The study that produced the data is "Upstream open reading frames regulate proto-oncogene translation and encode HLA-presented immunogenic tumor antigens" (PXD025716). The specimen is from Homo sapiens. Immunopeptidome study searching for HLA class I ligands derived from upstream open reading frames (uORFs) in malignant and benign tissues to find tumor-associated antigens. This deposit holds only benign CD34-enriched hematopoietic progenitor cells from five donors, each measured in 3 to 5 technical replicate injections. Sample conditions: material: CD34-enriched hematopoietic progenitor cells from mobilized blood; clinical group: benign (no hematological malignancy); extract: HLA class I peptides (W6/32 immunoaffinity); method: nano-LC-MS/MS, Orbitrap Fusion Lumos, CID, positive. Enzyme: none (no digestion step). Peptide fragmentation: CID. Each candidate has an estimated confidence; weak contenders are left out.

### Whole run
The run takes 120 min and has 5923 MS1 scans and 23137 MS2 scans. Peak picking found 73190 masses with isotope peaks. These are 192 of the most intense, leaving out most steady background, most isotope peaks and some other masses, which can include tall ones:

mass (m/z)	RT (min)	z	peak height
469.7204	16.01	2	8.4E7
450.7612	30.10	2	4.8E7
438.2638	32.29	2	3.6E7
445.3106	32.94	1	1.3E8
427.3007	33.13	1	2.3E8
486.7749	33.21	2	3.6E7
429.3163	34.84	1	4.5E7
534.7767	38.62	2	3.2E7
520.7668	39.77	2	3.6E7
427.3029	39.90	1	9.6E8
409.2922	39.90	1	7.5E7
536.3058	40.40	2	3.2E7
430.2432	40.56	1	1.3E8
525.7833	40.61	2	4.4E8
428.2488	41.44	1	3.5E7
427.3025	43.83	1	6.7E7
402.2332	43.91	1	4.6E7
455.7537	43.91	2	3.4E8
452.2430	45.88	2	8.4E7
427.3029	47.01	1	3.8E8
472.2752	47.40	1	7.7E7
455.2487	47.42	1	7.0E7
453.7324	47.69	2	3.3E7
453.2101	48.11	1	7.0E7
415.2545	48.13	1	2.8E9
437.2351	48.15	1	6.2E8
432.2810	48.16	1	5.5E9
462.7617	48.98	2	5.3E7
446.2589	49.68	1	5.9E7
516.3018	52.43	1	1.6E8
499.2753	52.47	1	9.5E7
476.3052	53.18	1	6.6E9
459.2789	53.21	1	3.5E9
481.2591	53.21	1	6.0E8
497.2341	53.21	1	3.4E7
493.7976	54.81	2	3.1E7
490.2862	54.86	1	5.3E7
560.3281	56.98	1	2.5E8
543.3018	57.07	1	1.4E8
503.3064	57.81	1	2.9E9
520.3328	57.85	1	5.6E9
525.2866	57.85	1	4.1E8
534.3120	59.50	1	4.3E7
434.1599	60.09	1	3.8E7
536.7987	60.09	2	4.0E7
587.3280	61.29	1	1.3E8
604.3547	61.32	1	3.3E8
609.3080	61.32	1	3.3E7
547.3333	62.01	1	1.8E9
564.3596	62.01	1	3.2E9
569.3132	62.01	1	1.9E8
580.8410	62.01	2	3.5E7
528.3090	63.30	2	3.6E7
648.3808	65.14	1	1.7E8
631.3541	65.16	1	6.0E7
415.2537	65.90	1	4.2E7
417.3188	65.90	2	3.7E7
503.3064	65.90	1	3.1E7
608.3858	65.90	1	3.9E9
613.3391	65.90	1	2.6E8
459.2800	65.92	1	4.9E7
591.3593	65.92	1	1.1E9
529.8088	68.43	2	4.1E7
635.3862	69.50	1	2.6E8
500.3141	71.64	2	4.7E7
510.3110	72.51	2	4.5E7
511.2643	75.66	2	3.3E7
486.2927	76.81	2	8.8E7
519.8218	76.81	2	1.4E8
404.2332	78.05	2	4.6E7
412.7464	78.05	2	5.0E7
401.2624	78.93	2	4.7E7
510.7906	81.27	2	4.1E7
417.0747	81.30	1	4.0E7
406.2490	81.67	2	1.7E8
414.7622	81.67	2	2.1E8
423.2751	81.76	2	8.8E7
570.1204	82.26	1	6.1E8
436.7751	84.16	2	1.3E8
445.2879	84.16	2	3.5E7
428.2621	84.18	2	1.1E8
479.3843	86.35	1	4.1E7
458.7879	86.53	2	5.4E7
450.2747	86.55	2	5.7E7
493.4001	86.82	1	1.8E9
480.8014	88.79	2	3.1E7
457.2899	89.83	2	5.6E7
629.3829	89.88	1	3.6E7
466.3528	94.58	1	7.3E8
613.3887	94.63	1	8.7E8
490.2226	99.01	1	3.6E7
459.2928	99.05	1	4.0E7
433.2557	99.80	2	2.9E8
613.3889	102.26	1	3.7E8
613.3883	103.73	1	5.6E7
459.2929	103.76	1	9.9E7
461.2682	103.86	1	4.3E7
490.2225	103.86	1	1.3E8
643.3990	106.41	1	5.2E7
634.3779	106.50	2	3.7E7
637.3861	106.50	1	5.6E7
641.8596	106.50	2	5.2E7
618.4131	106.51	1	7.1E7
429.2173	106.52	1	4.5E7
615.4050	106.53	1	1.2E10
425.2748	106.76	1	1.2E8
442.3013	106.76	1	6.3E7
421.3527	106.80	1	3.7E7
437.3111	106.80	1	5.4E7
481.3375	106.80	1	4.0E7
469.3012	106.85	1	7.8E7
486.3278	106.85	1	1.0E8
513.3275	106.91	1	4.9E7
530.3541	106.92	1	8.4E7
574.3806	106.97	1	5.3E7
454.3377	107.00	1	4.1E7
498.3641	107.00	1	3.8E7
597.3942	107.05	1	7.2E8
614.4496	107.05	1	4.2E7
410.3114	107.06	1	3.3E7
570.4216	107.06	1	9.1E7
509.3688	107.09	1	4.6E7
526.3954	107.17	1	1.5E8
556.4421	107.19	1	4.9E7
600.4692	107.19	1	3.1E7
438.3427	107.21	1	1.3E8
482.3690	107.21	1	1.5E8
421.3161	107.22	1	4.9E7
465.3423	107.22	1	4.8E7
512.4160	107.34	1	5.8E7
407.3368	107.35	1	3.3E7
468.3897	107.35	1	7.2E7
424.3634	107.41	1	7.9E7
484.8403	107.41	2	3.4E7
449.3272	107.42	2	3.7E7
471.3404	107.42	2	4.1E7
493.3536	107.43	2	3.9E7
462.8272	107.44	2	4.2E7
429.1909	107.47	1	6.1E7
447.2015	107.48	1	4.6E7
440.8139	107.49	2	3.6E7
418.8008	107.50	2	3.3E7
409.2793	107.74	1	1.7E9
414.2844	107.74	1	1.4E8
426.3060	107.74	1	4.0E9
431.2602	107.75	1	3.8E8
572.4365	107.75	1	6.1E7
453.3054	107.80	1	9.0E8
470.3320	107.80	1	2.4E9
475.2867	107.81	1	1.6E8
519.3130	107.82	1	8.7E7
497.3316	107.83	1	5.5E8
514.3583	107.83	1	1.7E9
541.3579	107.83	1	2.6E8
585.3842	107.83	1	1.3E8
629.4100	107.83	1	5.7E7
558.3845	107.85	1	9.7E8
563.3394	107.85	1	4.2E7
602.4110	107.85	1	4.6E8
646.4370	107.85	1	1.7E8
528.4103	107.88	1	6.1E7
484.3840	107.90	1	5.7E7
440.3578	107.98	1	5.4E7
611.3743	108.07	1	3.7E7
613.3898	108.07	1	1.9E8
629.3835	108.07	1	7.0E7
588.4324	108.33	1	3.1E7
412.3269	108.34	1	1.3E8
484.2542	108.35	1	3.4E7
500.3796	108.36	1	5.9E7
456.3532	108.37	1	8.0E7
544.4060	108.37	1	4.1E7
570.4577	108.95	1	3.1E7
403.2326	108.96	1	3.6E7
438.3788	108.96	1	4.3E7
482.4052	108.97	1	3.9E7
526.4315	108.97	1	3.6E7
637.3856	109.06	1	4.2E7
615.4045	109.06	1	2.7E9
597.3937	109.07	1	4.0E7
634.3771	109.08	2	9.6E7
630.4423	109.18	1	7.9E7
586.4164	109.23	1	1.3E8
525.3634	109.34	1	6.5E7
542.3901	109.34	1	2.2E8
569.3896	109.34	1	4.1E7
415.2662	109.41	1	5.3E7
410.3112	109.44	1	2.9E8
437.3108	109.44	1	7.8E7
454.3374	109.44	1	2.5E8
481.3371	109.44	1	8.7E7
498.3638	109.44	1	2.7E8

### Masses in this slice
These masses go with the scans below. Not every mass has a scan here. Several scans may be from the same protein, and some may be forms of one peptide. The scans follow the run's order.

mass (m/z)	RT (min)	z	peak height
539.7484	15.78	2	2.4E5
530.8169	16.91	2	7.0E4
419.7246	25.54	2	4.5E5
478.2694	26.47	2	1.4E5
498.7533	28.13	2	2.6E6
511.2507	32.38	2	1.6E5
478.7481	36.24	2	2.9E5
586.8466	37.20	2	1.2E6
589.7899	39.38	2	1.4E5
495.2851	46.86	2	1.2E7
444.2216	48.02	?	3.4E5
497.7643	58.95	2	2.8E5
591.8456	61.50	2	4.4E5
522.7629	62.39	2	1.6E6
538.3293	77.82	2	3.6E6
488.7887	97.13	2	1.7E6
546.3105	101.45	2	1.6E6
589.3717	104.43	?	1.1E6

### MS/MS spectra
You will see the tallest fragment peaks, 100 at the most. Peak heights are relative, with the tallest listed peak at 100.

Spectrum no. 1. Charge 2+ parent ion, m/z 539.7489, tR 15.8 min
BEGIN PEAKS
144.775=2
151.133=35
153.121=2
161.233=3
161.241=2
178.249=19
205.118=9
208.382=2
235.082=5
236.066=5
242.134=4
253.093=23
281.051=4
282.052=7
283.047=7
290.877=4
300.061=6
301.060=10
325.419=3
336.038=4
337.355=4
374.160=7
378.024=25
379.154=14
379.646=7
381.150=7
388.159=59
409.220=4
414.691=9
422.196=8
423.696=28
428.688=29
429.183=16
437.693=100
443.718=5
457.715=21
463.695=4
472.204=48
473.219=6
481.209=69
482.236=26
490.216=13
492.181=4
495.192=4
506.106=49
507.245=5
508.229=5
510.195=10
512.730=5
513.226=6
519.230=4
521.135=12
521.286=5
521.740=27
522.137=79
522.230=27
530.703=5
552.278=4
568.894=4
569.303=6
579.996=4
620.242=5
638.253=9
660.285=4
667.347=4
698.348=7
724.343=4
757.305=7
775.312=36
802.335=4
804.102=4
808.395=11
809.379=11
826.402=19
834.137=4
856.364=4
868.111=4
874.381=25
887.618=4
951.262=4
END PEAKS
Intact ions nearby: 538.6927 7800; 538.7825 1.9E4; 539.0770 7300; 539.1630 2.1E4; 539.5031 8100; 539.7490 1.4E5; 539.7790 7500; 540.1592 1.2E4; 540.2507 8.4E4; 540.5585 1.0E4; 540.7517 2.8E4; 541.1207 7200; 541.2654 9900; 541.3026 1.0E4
Peptide call: DHQEQHVSV
Confidence in the match: almost certain
Other contenders: none in contention
Protein: Nucleoprotein TPR (TPR, P12270)
Interpreted peaks: 205.118 -> y2; 235.082 -> b2-H2O; 253.093 -> b2; 379.154 -> b6-H2O^2+; 379.646 -> b6-NH3^2+; 381.150 -> b3; 388.159 -> b6^2+; 428.688 -> b7-H2O^2+; 429.183 -> b7-NH3^2+; 437.693 -> b7^2+; 472.204 -> b8-H2O^2+; 481.209 -> b8^2+; 482.236 -> y8^2+; 492.181 -> b4-H2O; 510.195 -> b4; 552.278 -> y5-NH3; 569.303 -> y5; 620.242 -> b5-H2O; 638.253 -> b5; 698.348 -> y6; 757.305 -> b6-H2O; 775.312 -> b6; 808.395 -> y7-H2O; 809.379 -> y7-NH3; 826.402 -> y7; 856.364 -> b7-H2O; 874.381 -> b7

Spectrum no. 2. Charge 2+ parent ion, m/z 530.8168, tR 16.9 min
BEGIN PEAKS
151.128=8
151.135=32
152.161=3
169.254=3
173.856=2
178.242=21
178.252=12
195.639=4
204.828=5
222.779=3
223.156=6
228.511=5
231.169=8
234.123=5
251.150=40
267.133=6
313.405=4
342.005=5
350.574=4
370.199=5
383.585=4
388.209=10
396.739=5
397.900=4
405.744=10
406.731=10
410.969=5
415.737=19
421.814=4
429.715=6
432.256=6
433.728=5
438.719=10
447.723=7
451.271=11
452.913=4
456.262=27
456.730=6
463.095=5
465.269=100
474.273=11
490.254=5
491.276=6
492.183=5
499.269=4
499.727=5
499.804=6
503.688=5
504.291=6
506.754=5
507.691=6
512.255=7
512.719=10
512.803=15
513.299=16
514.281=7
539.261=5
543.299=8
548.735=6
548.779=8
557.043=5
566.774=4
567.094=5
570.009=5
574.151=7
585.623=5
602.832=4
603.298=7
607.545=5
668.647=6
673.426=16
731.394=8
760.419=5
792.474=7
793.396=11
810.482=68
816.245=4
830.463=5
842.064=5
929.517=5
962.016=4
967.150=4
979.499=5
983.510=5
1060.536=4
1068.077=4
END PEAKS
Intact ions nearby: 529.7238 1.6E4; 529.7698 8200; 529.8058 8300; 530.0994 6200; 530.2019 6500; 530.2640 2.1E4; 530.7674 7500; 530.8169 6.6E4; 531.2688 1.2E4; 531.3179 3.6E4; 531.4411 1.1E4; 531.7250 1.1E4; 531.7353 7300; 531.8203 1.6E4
Peptide call: IHHSGAKVVL
Confidence in the match: almost certain
Other contenders: none in contention
Protein: T-complex protein 1 subunit eta (CCT7, Q99832)
Interpreted peaks: 223.156 -> a2; 231.169 -> y2; 251.150 -> b2; 370.199 -> b3-H2O; 388.209 -> b3; 396.739 -> y8-H2O^2+; 405.744 -> y8^2+; 406.731 -> b8-H2O^2+; 415.737 -> b8^2+; 456.262 -> b9-H2O^2+; 465.269 -> b9^2+; 474.273 -> y9^2+; 603.298 -> b6; 673.426 -> y7; 731.394 -> b7; 792.474 -> y8-H2O; 810.482 -> y8; 830.463 -> b8

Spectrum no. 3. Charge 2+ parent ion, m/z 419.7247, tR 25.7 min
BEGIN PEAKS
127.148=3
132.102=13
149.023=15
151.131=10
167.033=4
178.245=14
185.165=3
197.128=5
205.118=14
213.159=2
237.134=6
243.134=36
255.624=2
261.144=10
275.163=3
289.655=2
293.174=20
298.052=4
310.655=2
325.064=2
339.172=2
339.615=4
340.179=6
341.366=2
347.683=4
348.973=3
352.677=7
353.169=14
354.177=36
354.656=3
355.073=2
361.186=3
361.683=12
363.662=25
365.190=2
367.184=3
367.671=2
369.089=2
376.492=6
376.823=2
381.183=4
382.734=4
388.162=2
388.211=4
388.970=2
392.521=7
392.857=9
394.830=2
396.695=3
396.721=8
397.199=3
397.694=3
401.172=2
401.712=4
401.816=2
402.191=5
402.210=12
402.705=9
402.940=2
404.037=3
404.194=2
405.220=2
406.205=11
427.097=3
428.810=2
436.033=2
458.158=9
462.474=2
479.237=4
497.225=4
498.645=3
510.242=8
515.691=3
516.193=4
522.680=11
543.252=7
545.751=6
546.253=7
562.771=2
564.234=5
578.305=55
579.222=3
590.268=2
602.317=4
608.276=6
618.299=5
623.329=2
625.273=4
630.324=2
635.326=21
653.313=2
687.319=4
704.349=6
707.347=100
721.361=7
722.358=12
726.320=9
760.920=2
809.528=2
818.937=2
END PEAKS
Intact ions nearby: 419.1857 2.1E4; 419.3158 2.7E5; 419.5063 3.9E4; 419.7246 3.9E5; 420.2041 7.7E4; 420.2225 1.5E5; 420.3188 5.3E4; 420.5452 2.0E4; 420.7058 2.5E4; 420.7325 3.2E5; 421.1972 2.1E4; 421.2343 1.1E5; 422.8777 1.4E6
Peptide call: VHQGGVEL
Confidence in the match: almost certain
Other contenders: none in contention
Protein: Kinetochore protein Spc24 (SPC24, Q8NBT2)
Interpreted peaks: 132.102 -> y1; 237.134 -> b2; 243.134 -> y2-H2O; 261.144 -> y2; 289.655 -> b6^2+; 354.177 -> b7^2+; 361.186 -> y7-H2O^2+; 361.683 -> y7-NH3^2+; 365.190 -> b3; 479.237 -> b5; 578.305 -> b6; 602.317 -> y6; 707.347 -> b7; 721.361 -> y7-H2O; 722.358 -> y7-NH3

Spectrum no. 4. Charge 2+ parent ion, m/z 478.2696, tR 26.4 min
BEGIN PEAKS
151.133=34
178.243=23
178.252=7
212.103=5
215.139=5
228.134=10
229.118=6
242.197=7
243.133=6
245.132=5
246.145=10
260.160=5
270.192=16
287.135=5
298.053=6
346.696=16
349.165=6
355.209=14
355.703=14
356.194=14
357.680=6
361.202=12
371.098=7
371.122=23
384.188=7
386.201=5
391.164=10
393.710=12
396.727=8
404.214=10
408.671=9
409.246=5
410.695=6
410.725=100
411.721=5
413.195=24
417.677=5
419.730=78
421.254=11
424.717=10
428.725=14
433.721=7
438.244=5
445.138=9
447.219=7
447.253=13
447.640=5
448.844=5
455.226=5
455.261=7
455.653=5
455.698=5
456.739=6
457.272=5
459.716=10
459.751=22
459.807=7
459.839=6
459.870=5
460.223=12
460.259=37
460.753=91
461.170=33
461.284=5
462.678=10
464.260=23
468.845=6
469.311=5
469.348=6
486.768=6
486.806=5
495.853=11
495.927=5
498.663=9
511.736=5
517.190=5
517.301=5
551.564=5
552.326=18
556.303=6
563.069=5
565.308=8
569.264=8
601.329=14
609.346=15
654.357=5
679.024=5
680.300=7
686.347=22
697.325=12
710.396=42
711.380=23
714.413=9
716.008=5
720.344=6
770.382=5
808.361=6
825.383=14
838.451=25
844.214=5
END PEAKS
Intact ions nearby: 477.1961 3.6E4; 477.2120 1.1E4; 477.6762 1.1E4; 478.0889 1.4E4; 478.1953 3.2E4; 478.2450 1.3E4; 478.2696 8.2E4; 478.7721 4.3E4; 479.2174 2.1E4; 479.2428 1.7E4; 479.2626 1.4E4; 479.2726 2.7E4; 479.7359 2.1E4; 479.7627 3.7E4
Peptide call: RLPNAGTQV
Confidence in the match: almost certain
Other contenders: none in contention
Protein: Integrin alpha-6 (ITGA6, P23229)
Interpreted peaks: 228.134 -> y2-H2O; 229.118 -> y2-NH3; 242.197 -> a2; 246.145 -> y2; 270.192 -> b2; 287.135 -> internal GTQ; 346.696 -> b7-H2O^2+; 355.703 -> b7^2+; 386.201 -> y4-H2O; 404.214 -> y4; 410.725 -> b8-H2O^2+; 419.730 -> b8^2+; 464.260 -> b4-NH3; 552.326 -> b5; 569.264 -> internal PNAGTQ; 609.346 -> b6; 686.347 -> y7; 710.396 -> b7; 838.451 -> b8

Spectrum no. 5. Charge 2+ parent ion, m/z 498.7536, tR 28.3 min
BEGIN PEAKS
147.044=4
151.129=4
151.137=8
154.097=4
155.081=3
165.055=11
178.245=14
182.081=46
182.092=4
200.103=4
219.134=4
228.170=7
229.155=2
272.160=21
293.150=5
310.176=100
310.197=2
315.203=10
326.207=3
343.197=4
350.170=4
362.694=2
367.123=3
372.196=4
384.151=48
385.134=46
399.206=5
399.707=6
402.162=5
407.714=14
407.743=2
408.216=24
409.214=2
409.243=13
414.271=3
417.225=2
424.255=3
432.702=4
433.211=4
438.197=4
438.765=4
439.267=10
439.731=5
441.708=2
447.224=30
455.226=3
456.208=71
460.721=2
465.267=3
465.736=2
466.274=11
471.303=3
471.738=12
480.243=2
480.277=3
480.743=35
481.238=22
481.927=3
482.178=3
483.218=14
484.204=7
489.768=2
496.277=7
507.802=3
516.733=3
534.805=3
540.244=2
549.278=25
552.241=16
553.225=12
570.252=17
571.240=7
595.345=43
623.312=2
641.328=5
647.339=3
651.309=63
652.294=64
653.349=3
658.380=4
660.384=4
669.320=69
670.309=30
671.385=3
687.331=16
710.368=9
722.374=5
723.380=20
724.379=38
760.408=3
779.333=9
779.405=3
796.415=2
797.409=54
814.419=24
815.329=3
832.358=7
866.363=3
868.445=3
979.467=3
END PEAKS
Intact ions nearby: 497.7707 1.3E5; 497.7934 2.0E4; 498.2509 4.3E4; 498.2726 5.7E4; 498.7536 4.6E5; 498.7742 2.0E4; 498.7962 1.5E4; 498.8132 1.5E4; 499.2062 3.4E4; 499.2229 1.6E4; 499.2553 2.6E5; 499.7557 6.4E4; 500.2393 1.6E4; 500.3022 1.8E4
Peptide call: QASDVSVKY
Confidence in the match: almost certain
Other contenders: none in contention
Protein: Nucleoprotein TPR (TPR, P12270)
Interpreted peaks: 182.081 -> y1; 182.092 -> b2-H2O; 200.103 -> b2; 228.170 -> internal VK; 293.150 -> y2-NH3; 310.176 -> y2; 315.203 -> internal SVK; 384.151 -> b4-H2O; 385.134 -> b4-NH3; 399.206 -> y7^2+; 399.707 -> b8-NH3^2+; 402.162 -> b4; 408.216 -> b8^2+; 409.243 -> y3; 414.271 -> internal VSVK; 483.218 -> b5-H2O; 484.204 -> b5-NH3; 496.277 -> y4; 570.252 -> b6-H2O; 571.240 -> b6-NH3; 595.345 -> y5; 669.320 -> b7-H2O; 670.309 -> b7-NH3; 687.331 -> b7; 710.368 -> y6; 797.409 -> y7; 868.445 -> y8

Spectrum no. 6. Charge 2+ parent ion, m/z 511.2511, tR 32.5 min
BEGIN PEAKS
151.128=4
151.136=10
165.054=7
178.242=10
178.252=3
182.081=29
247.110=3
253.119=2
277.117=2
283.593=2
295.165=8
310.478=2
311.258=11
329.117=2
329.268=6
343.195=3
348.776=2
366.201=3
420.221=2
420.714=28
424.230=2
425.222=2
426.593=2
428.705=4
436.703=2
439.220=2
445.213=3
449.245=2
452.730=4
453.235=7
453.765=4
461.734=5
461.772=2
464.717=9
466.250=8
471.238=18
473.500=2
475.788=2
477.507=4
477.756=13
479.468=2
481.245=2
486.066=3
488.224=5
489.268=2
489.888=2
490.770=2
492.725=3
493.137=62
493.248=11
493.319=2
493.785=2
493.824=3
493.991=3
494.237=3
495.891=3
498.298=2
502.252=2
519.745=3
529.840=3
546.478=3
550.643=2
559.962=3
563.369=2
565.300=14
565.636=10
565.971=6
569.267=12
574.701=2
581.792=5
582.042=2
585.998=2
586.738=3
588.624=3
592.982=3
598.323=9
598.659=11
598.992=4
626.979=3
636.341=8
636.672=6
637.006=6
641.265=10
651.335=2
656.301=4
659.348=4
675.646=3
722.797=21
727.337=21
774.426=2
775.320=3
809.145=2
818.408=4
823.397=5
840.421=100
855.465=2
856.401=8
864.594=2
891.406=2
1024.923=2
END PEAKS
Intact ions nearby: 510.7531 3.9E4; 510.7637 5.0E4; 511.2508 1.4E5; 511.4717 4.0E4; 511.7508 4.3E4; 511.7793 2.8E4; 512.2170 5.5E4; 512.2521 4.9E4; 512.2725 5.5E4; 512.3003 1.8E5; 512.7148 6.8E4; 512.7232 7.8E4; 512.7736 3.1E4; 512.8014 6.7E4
Peptide call: SPQQQSAIY
Confidence in the match: almost certain
Other contenders: none in contention
Protein: Ataxin-2 (ATXN2, Q99700)
Interpreted peaks: 182.081 -> y1; 295.165 -> y2; 366.201 -> y3; 453.235 -> y4; 569.267 -> b5; 656.301 -> b6; 727.337 -> b7; 823.397 -> b8-NH3; 840.421 -> b8

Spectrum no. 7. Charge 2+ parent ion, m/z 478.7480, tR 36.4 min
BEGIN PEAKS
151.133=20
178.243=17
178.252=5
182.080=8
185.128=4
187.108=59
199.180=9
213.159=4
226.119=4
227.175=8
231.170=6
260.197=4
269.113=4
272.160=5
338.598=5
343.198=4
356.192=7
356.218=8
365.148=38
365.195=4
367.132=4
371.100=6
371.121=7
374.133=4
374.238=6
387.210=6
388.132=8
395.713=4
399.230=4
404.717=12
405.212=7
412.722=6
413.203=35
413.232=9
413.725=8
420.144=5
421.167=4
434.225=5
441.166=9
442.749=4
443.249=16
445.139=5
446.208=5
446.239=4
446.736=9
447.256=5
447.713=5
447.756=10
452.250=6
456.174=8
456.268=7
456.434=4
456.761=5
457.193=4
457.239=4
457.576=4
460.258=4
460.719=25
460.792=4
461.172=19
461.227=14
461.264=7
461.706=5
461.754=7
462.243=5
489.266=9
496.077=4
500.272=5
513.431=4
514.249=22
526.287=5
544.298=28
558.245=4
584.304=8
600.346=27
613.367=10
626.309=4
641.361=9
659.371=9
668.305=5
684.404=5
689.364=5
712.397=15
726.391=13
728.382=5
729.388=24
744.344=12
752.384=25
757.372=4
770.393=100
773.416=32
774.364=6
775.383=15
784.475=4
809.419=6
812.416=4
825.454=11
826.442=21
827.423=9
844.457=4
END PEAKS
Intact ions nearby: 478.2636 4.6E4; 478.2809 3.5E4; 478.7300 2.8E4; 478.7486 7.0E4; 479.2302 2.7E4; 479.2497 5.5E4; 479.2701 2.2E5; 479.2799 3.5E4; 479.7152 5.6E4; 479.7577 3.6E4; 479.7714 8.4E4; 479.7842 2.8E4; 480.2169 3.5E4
Peptide call: IVTETPEPA
Confidence in the match: highly likely
Other contenders: none in contention
Protein: Protein CDV3 homolog (CDV3, Q9UKY7)
Interpreted peaks: 187.108 -> y2; 213.159 -> b2; 413.203 -> y4; 443.249 -> b4; 457.193 -> internal ETPE; 514.249 -> y5; 526.287 -> b5-H2O; 544.298 -> b5; 744.344 -> y7; 752.384 -> b7-H2O; 770.393 -> b7

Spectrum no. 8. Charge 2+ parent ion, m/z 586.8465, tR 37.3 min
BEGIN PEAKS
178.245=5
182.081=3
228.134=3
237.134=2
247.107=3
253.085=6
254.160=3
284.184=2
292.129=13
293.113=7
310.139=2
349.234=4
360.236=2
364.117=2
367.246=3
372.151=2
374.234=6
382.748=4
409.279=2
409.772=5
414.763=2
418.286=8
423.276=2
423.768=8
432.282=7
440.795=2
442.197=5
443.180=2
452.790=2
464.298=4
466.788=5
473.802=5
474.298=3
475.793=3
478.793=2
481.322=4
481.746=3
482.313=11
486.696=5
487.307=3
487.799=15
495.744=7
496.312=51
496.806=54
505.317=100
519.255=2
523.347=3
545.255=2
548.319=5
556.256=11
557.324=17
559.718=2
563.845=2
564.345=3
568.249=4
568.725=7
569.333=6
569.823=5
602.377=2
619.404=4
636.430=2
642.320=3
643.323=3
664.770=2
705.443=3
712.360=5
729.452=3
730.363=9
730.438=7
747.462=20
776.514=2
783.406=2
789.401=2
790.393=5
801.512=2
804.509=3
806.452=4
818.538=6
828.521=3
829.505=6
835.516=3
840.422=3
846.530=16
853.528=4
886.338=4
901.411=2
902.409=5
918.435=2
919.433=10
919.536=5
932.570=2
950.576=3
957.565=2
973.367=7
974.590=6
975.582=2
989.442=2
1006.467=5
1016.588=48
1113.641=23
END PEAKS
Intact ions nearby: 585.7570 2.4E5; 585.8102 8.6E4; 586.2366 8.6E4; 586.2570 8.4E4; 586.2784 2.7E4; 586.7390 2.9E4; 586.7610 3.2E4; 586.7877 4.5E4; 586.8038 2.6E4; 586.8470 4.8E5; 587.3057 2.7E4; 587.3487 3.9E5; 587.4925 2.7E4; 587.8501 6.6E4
Peptide call: RPIRLQVQY
Confidence in the match: almost certain
Other contenders: none in contention
Protein: Regulator of nonsense transcripts 1 (UPF1, Q92900)
Interpreted peaks: 182.081 -> y1; 237.134 -> b2-NH3; 254.160 -> b2; 292.129 -> y2-H2O; 293.113 -> y2-NH3; 310.139 -> y2; 349.234 -> b3-H2O; 367.246 -> b3; 374.234 -> b6-NH3^2+; 382.748 -> b6^2+; 423.276 -> b7-H2O^2+; 423.768 -> b7-NH3^2+; 432.282 -> b7^2+; 487.307 -> b8-H2O^2+; 487.799 -> b8-NH3^2+; 496.312 -> b8^2+; 519.255 -> y4-H2O; 523.347 -> b4; 619.404 -> b5-NH3; 636.430 -> b5; 747.462 -> b6-NH3; 806.452 -> y6; 846.530 -> b7-NH3; 919.536 -> y7; 974.590 -> b8-NH3; 1016.588 -> y8

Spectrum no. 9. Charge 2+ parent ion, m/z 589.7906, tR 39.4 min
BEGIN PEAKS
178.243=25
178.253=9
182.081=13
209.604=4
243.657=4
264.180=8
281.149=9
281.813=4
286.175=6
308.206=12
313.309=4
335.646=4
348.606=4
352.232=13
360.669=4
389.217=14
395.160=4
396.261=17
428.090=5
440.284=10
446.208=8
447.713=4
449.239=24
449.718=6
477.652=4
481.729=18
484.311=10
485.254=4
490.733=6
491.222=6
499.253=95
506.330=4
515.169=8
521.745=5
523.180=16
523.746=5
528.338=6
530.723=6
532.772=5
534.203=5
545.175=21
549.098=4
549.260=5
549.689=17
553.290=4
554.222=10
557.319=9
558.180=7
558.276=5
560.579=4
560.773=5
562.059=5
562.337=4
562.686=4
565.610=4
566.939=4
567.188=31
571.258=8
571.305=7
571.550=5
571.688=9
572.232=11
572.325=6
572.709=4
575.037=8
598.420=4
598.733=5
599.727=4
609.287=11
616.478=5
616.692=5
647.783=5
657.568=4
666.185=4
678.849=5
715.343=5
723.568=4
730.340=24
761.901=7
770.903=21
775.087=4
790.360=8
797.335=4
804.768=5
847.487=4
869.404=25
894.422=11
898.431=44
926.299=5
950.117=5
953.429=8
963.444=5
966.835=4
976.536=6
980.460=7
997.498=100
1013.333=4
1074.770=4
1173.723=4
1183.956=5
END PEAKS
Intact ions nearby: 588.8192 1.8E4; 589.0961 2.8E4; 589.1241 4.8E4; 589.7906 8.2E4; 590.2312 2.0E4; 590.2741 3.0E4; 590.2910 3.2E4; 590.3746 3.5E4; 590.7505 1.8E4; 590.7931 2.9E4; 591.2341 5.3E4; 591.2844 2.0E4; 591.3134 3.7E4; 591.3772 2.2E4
Peptide call: KPYPEDPAVY
Confidence in the match: almost certain
Other contenders: none in contention
Protein: CCR4-NOT transcription complex subunit 4 (CNOT4, O95628)
Interpreted peaks: 182.081 -> y1; 281.149 -> y2; 389.217 -> b3; 449.239 -> y4; 449.718 -> b8^2+; 499.253 -> b9^2+; 609.287 -> internal PEDPAV; 730.340 -> b6; 790.360 -> y7; 898.431 -> b8; 953.429 -> y8; 997.498 -> b9

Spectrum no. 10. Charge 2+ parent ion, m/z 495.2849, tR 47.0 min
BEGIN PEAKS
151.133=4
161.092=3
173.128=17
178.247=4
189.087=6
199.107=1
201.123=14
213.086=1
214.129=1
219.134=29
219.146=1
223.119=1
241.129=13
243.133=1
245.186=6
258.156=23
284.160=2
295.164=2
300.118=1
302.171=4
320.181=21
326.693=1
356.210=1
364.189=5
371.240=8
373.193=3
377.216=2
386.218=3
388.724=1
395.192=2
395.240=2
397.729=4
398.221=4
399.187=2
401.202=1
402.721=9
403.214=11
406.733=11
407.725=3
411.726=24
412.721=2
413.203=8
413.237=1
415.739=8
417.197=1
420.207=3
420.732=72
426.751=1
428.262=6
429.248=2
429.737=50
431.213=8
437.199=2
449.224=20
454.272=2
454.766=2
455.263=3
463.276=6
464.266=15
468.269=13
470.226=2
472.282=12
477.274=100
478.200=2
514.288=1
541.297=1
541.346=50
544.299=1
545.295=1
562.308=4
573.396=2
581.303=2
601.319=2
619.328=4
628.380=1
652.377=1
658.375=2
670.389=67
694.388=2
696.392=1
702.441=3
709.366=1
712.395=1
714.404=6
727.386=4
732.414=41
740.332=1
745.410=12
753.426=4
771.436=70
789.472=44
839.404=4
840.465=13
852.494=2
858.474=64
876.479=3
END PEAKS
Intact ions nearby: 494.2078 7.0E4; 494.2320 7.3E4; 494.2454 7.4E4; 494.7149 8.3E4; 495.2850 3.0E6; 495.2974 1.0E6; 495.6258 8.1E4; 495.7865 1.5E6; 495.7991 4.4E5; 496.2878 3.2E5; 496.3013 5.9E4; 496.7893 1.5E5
Peptide call: TRIGLETSL
Confidence in the match: almost certain
Other contenders: none in contention
Protein: RuvB-like 2 (RUVBL2, Q9Y230)
Interpreted peaks: 161.092 -> internal TS-CO; 189.087 -> internal TS; 201.123 -> y2-H2O; 219.134 -> y2; 241.129 -> b2-NH3; 243.133 -> internal LE; 258.156 -> b2; 302.171 -> y3-H2O; 320.181 -> y3; 326.693 -> b6-H2O^2+; 371.240 -> b3; 377.216 -> b7-H2O^2+; 386.218 -> b7^2+; 401.202 -> internal GLET; 413.237 -> internal IGLE; 420.732 -> b8-H2O^2+; 428.262 -> b4; 429.737 -> b8^2+; 431.213 -> y4-H2O; 449.224 -> y4; 541.346 -> b5; 544.299 -> y5-H2O; 562.308 -> y5; 601.319 -> y6-H2O; 619.328 -> y6; 652.377 -> b6-H2O; 670.389 -> b6; 714.404 -> y7-H2O; 732.414 -> y7; 753.426 -> b7-H2O; 771.436 -> b7; 840.465 -> b8-H2O; 858.474 -> b8
Probably mixed in: SLSEKTVLL (2+), giving 245.186 -> y2; 417.197 -> b4; 545.295 -> b5; 573.396 -> y5; 702.441 -> y6; 745.410 -> b7; 789.472 -> y7

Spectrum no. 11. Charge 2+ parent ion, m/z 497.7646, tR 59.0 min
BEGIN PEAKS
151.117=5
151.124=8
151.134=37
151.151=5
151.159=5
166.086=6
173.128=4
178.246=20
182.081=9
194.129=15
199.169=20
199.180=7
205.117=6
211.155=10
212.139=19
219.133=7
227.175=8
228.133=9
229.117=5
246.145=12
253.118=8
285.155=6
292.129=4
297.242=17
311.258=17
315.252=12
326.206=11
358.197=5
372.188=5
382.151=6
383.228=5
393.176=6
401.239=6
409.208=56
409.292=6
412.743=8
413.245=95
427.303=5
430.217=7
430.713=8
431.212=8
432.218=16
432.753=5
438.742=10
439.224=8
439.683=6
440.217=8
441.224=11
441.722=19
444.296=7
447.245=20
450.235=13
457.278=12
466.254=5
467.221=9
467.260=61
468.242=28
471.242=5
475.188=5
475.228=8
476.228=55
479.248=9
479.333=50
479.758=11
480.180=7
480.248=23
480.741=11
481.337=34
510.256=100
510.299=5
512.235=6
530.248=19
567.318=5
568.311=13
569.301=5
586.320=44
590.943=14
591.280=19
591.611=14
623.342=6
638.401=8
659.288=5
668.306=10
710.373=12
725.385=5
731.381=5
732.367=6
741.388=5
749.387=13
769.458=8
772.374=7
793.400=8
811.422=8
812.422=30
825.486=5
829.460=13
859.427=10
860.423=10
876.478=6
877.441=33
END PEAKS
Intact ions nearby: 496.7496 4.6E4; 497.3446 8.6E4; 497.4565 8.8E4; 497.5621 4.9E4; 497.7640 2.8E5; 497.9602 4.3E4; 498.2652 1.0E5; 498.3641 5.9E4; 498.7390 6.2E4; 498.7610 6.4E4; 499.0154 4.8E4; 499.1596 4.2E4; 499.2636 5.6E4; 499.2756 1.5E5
Peptide call: GLNSLTYQV
Confidence in the match: almost certain
Other contenders: none in contention
Protein: Beta-1,4-galactosyltransferase 1 (B4GALT1, P15291)
Interpreted peaks: 228.133 -> y2-H2O; 229.117 -> y2-NH3; 246.145 -> y2; 285.155 -> b3; 372.188 -> b4; 393.176 -> internal TYQ; 409.208 -> y3; 467.260 -> b5-H2O; 468.242 -> b5-NH3; 510.256 -> y4; 568.311 -> b6-H2O; 586.320 -> b6; 623.342 -> y5; 710.373 -> y6; 749.387 -> b7; 859.427 -> b8-H2O; 860.423 -> b8-NH3; 877.441 -> b8

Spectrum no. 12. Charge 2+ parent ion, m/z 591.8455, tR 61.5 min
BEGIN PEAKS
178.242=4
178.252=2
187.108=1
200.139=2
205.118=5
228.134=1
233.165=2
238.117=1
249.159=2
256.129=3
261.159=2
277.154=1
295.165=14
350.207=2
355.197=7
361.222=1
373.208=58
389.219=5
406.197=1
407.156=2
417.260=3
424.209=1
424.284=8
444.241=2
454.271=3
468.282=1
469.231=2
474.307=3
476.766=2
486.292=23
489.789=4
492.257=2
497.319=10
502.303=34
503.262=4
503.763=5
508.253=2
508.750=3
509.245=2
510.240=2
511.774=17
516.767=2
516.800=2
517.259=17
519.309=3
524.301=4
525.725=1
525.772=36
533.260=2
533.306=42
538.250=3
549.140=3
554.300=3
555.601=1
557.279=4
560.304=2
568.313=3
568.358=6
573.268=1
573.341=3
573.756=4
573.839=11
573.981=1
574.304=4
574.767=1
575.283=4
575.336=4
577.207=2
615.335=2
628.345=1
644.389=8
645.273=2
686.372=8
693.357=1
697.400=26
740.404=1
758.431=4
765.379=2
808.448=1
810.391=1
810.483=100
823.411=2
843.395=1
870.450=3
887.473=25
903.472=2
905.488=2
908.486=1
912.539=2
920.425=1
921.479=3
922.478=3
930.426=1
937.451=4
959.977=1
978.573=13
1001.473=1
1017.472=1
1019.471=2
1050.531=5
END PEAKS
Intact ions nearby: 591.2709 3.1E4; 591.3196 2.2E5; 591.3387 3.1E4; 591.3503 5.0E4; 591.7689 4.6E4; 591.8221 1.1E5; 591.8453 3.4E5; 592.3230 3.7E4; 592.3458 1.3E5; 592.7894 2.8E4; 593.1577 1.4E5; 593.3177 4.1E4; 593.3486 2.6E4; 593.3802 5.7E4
Peptide call: NRLLAELPASV
Confidence in the match: almost certain
Other contenders: none in contention
Protein: Flotillin-2 (FLOT2, Q14254)
Interpreted peaks: 187.108 -> y2-H2O; 205.118 -> y2; 238.117 -> internal PAS-H2O; 256.129 -> internal PAS; 355.197 -> y4-H2O; 373.208 -> y4; 454.271 -> b8^2+; 468.282 -> y5-H2O; 486.292 -> y5; 489.789 -> b9^2+; 497.319 -> b4; 524.301 -> b10-H2O^2+; 533.306 -> b10^2+; 568.358 -> b5; 615.335 -> y6; 686.372 -> y7; 697.400 -> b6; 810.483 -> b7; 912.539 -> y9; 978.573 -> b9
Probably mixed in: FLRNINEYL (2+), giving 261.159 -> b2; 295.165 -> y2; 417.260 -> b3; 424.209 -> y3; 538.250 -> y4; 644.389 -> b5; 758.431 -> b6; 765.379 -> y6; 887.473 -> b7; 921.479 -> y7; 1050.531 -> b8

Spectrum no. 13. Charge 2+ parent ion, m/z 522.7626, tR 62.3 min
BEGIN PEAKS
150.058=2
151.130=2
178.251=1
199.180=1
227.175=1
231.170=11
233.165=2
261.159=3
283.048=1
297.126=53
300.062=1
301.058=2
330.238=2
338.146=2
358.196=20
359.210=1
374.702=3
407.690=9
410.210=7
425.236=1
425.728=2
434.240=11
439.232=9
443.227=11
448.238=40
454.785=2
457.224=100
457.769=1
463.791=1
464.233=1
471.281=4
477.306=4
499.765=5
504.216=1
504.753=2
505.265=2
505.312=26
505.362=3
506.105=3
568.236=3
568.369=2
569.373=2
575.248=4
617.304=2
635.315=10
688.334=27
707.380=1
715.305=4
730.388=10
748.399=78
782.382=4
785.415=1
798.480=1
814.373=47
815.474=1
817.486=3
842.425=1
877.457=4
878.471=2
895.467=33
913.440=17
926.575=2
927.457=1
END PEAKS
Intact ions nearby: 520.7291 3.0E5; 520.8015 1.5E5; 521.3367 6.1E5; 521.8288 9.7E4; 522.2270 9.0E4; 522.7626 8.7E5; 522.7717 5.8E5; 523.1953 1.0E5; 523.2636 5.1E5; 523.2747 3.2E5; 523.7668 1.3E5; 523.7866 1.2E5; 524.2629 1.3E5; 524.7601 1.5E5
Peptide call: EHAPSIIFM
Confidence in the match: almost certain
Other contenders: none in contention
Protein: 26S proteasome regulatory subunit 8 (PSMC5, P62195)
Interpreted peaks: 150.058 -> y1; 199.180 -> internal II-CO; 227.175 -> internal II; 233.165 -> internal IF-CO; 261.159 -> internal IF; 297.126 -> y2; 338.146 -> b3; 374.702 -> b7^2+; 410.210 -> y3; 439.232 -> b8-H2O^2+; 448.238 -> b8^2+; 504.216 -> b5-H2O; 617.304 -> b6-H2O; 635.315 -> b6; 707.380 -> y6; 730.388 -> b7-H2O; 748.399 -> b7; 877.457 -> b8-H2O; 895.467 -> b8

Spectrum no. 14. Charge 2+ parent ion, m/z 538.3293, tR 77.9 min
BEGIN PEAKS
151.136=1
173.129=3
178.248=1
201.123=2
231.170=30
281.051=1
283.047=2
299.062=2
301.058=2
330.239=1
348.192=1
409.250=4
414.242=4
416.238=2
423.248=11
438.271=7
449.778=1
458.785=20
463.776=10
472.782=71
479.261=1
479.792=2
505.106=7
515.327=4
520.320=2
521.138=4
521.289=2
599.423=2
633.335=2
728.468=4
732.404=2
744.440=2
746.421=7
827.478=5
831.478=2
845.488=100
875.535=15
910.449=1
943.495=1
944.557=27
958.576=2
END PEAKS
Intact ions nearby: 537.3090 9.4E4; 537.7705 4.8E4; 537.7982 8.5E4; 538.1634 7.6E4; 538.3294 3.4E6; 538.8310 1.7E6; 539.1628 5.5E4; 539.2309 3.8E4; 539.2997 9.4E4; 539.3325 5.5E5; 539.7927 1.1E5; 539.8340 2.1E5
Peptide call: SLFERLVVL
Confidence in the match: almost certain
Other contenders: none in contention
Protein: Regulator of nonsense transcripts 1 (UPF1, Q92900)
Interpreted peaks: 173.129 -> a2; 201.123 -> b2; 231.170 -> y2; 330.239 -> y3; 348.192 -> b3; 414.242 -> b7-H2O^2+; 423.248 -> b7^2+; 438.271 -> y7^2+; 463.776 -> b8-H2O^2+; 472.782 -> b8^2+; 599.423 -> y5; 633.335 -> b5; 728.468 -> y6; 746.421 -> b6; 827.478 -> b7-H2O; 845.488 -> b7; 875.535 -> y7; 944.557 -> b8

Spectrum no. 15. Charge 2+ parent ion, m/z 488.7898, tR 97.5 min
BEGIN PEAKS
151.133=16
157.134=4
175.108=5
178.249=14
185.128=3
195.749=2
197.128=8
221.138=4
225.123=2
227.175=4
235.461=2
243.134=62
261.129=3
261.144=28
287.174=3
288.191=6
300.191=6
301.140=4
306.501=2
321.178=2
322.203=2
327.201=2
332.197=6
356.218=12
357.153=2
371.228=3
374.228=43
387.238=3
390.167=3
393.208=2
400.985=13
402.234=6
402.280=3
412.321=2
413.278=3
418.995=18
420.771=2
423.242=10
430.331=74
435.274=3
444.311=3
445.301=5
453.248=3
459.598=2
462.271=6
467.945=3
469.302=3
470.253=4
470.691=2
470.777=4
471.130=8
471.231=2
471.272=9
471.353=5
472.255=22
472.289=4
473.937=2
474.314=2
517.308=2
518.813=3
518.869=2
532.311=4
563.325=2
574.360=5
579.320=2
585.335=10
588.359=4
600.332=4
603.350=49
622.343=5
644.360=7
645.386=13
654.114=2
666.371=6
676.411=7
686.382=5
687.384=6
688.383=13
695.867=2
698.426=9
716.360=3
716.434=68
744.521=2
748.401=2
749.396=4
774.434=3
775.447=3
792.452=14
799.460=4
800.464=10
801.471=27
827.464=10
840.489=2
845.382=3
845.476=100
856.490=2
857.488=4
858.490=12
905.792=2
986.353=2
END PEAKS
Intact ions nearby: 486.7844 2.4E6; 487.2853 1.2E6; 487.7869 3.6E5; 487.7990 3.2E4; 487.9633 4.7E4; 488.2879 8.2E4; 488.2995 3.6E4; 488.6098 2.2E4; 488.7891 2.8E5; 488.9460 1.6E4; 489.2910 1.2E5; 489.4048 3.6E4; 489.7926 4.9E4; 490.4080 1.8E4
Peptide call: ALFGTILEL
Confidence in the match: almost certain
Other contenders: none in contention
Protein: Guanine nucleotide-binding protein subunit alpha-15 (GNA15, P30679)
Interpreted peaks: 157.134 -> a2; 185.128 -> b2; 227.175 -> internal IL; 243.134 -> y2-H2O; 261.144 -> y2; 332.197 -> b3; 356.218 -> y3-H2O; 374.228 -> y3; 469.302 -> y4-H2O; 472.255 -> b5-H2O; 585.335 -> b6-H2O; 588.359 -> y5; 603.350 -> b6; 645.386 -> y6; 698.426 -> b7-H2O; 716.434 -> b7; 774.434 -> y7-H2O; 792.452 -> y7; 827.464 -> b8-H2O; 845.476 -> b8

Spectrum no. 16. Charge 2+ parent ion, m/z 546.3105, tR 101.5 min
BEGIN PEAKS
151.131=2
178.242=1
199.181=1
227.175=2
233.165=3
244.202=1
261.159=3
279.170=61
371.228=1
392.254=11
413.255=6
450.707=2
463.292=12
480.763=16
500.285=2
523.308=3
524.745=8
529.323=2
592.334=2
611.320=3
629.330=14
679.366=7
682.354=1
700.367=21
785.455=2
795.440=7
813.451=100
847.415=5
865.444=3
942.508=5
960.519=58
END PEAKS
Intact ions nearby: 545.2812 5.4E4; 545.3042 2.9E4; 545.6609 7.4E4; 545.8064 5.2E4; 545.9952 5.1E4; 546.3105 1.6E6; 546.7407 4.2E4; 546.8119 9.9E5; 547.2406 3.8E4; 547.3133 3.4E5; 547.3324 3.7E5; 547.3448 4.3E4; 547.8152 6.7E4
Peptide call: ILWSEAIFL
Confidence in the match: almost certain
Other contenders: none in contention
Protein: Pre-mRNA-processing factor 6 (PRPF6, O94906)
Interpreted peaks: 199.181 -> a2; 227.175 -> b2; 261.159 -> y2-H2O; 279.170 -> y2; 392.254 -> y3; 413.255 -> b3; 463.292 -> y4; 500.285 -> b4; 592.334 -> y5; 611.320 -> b5-H2O; 629.330 -> b5; 679.366 -> y6; 682.354 -> b6-H2O; 700.367 -> b6; 785.455 -> a7; 795.440 -> b7-H2O; 813.451 -> b7; 865.444 -> y7; 942.508 -> b8-H2O; 960.519 -> b8

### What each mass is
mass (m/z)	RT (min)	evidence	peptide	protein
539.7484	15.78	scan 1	DHQEQHVSV	TPR
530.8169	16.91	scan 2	IHHSGAKVVL	CCT7
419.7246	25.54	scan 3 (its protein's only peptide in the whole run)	VHQGGVEL	SPC24 (rests on one peptide)
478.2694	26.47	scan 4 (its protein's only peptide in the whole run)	RLPNAGTQV	ITGA6 (rests on one peptide)
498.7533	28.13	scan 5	QASDVSVKY	TPR
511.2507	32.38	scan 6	SPQQQSAIY	ATXN2
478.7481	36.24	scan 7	IVTETPEPA	CDV3
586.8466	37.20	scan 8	RPIRLQVQY	UPF1
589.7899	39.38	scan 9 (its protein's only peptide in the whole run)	KPYPEDPAVY	CNOT4 (rests on one peptide)
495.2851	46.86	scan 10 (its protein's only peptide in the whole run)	TRIGLETSL	RUVBL2 (rests on one peptide)
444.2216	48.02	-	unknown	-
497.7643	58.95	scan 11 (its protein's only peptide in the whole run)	GLNSLTYQV	B4GALT1 (rests on one peptide)
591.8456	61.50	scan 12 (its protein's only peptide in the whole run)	NRLLAELPASV	FLOT2 (rests on one peptide)
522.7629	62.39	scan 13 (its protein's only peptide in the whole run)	EHAPSIIFM	PSMC5 (rests on one peptide)
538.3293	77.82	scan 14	SLFERLVVL	UPF1
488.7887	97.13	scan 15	ALFGTILEL	GNA15
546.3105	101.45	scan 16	ILWSEAIFL	PRPF6
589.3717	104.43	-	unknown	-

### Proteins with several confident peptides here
- Scans 1 and 5: 2 peptides of Nucleoprotein TPR (TPR, P12270). These scans cover residues 170-178 and 1465-1473 of its 2363 residues.
- Scans 8 and 14: 2 peptides of Regulator of nonsense transcripts 1 (UPF1, Q92900). These scans cover residues 694-702 and 705-713 of its 1129 residues.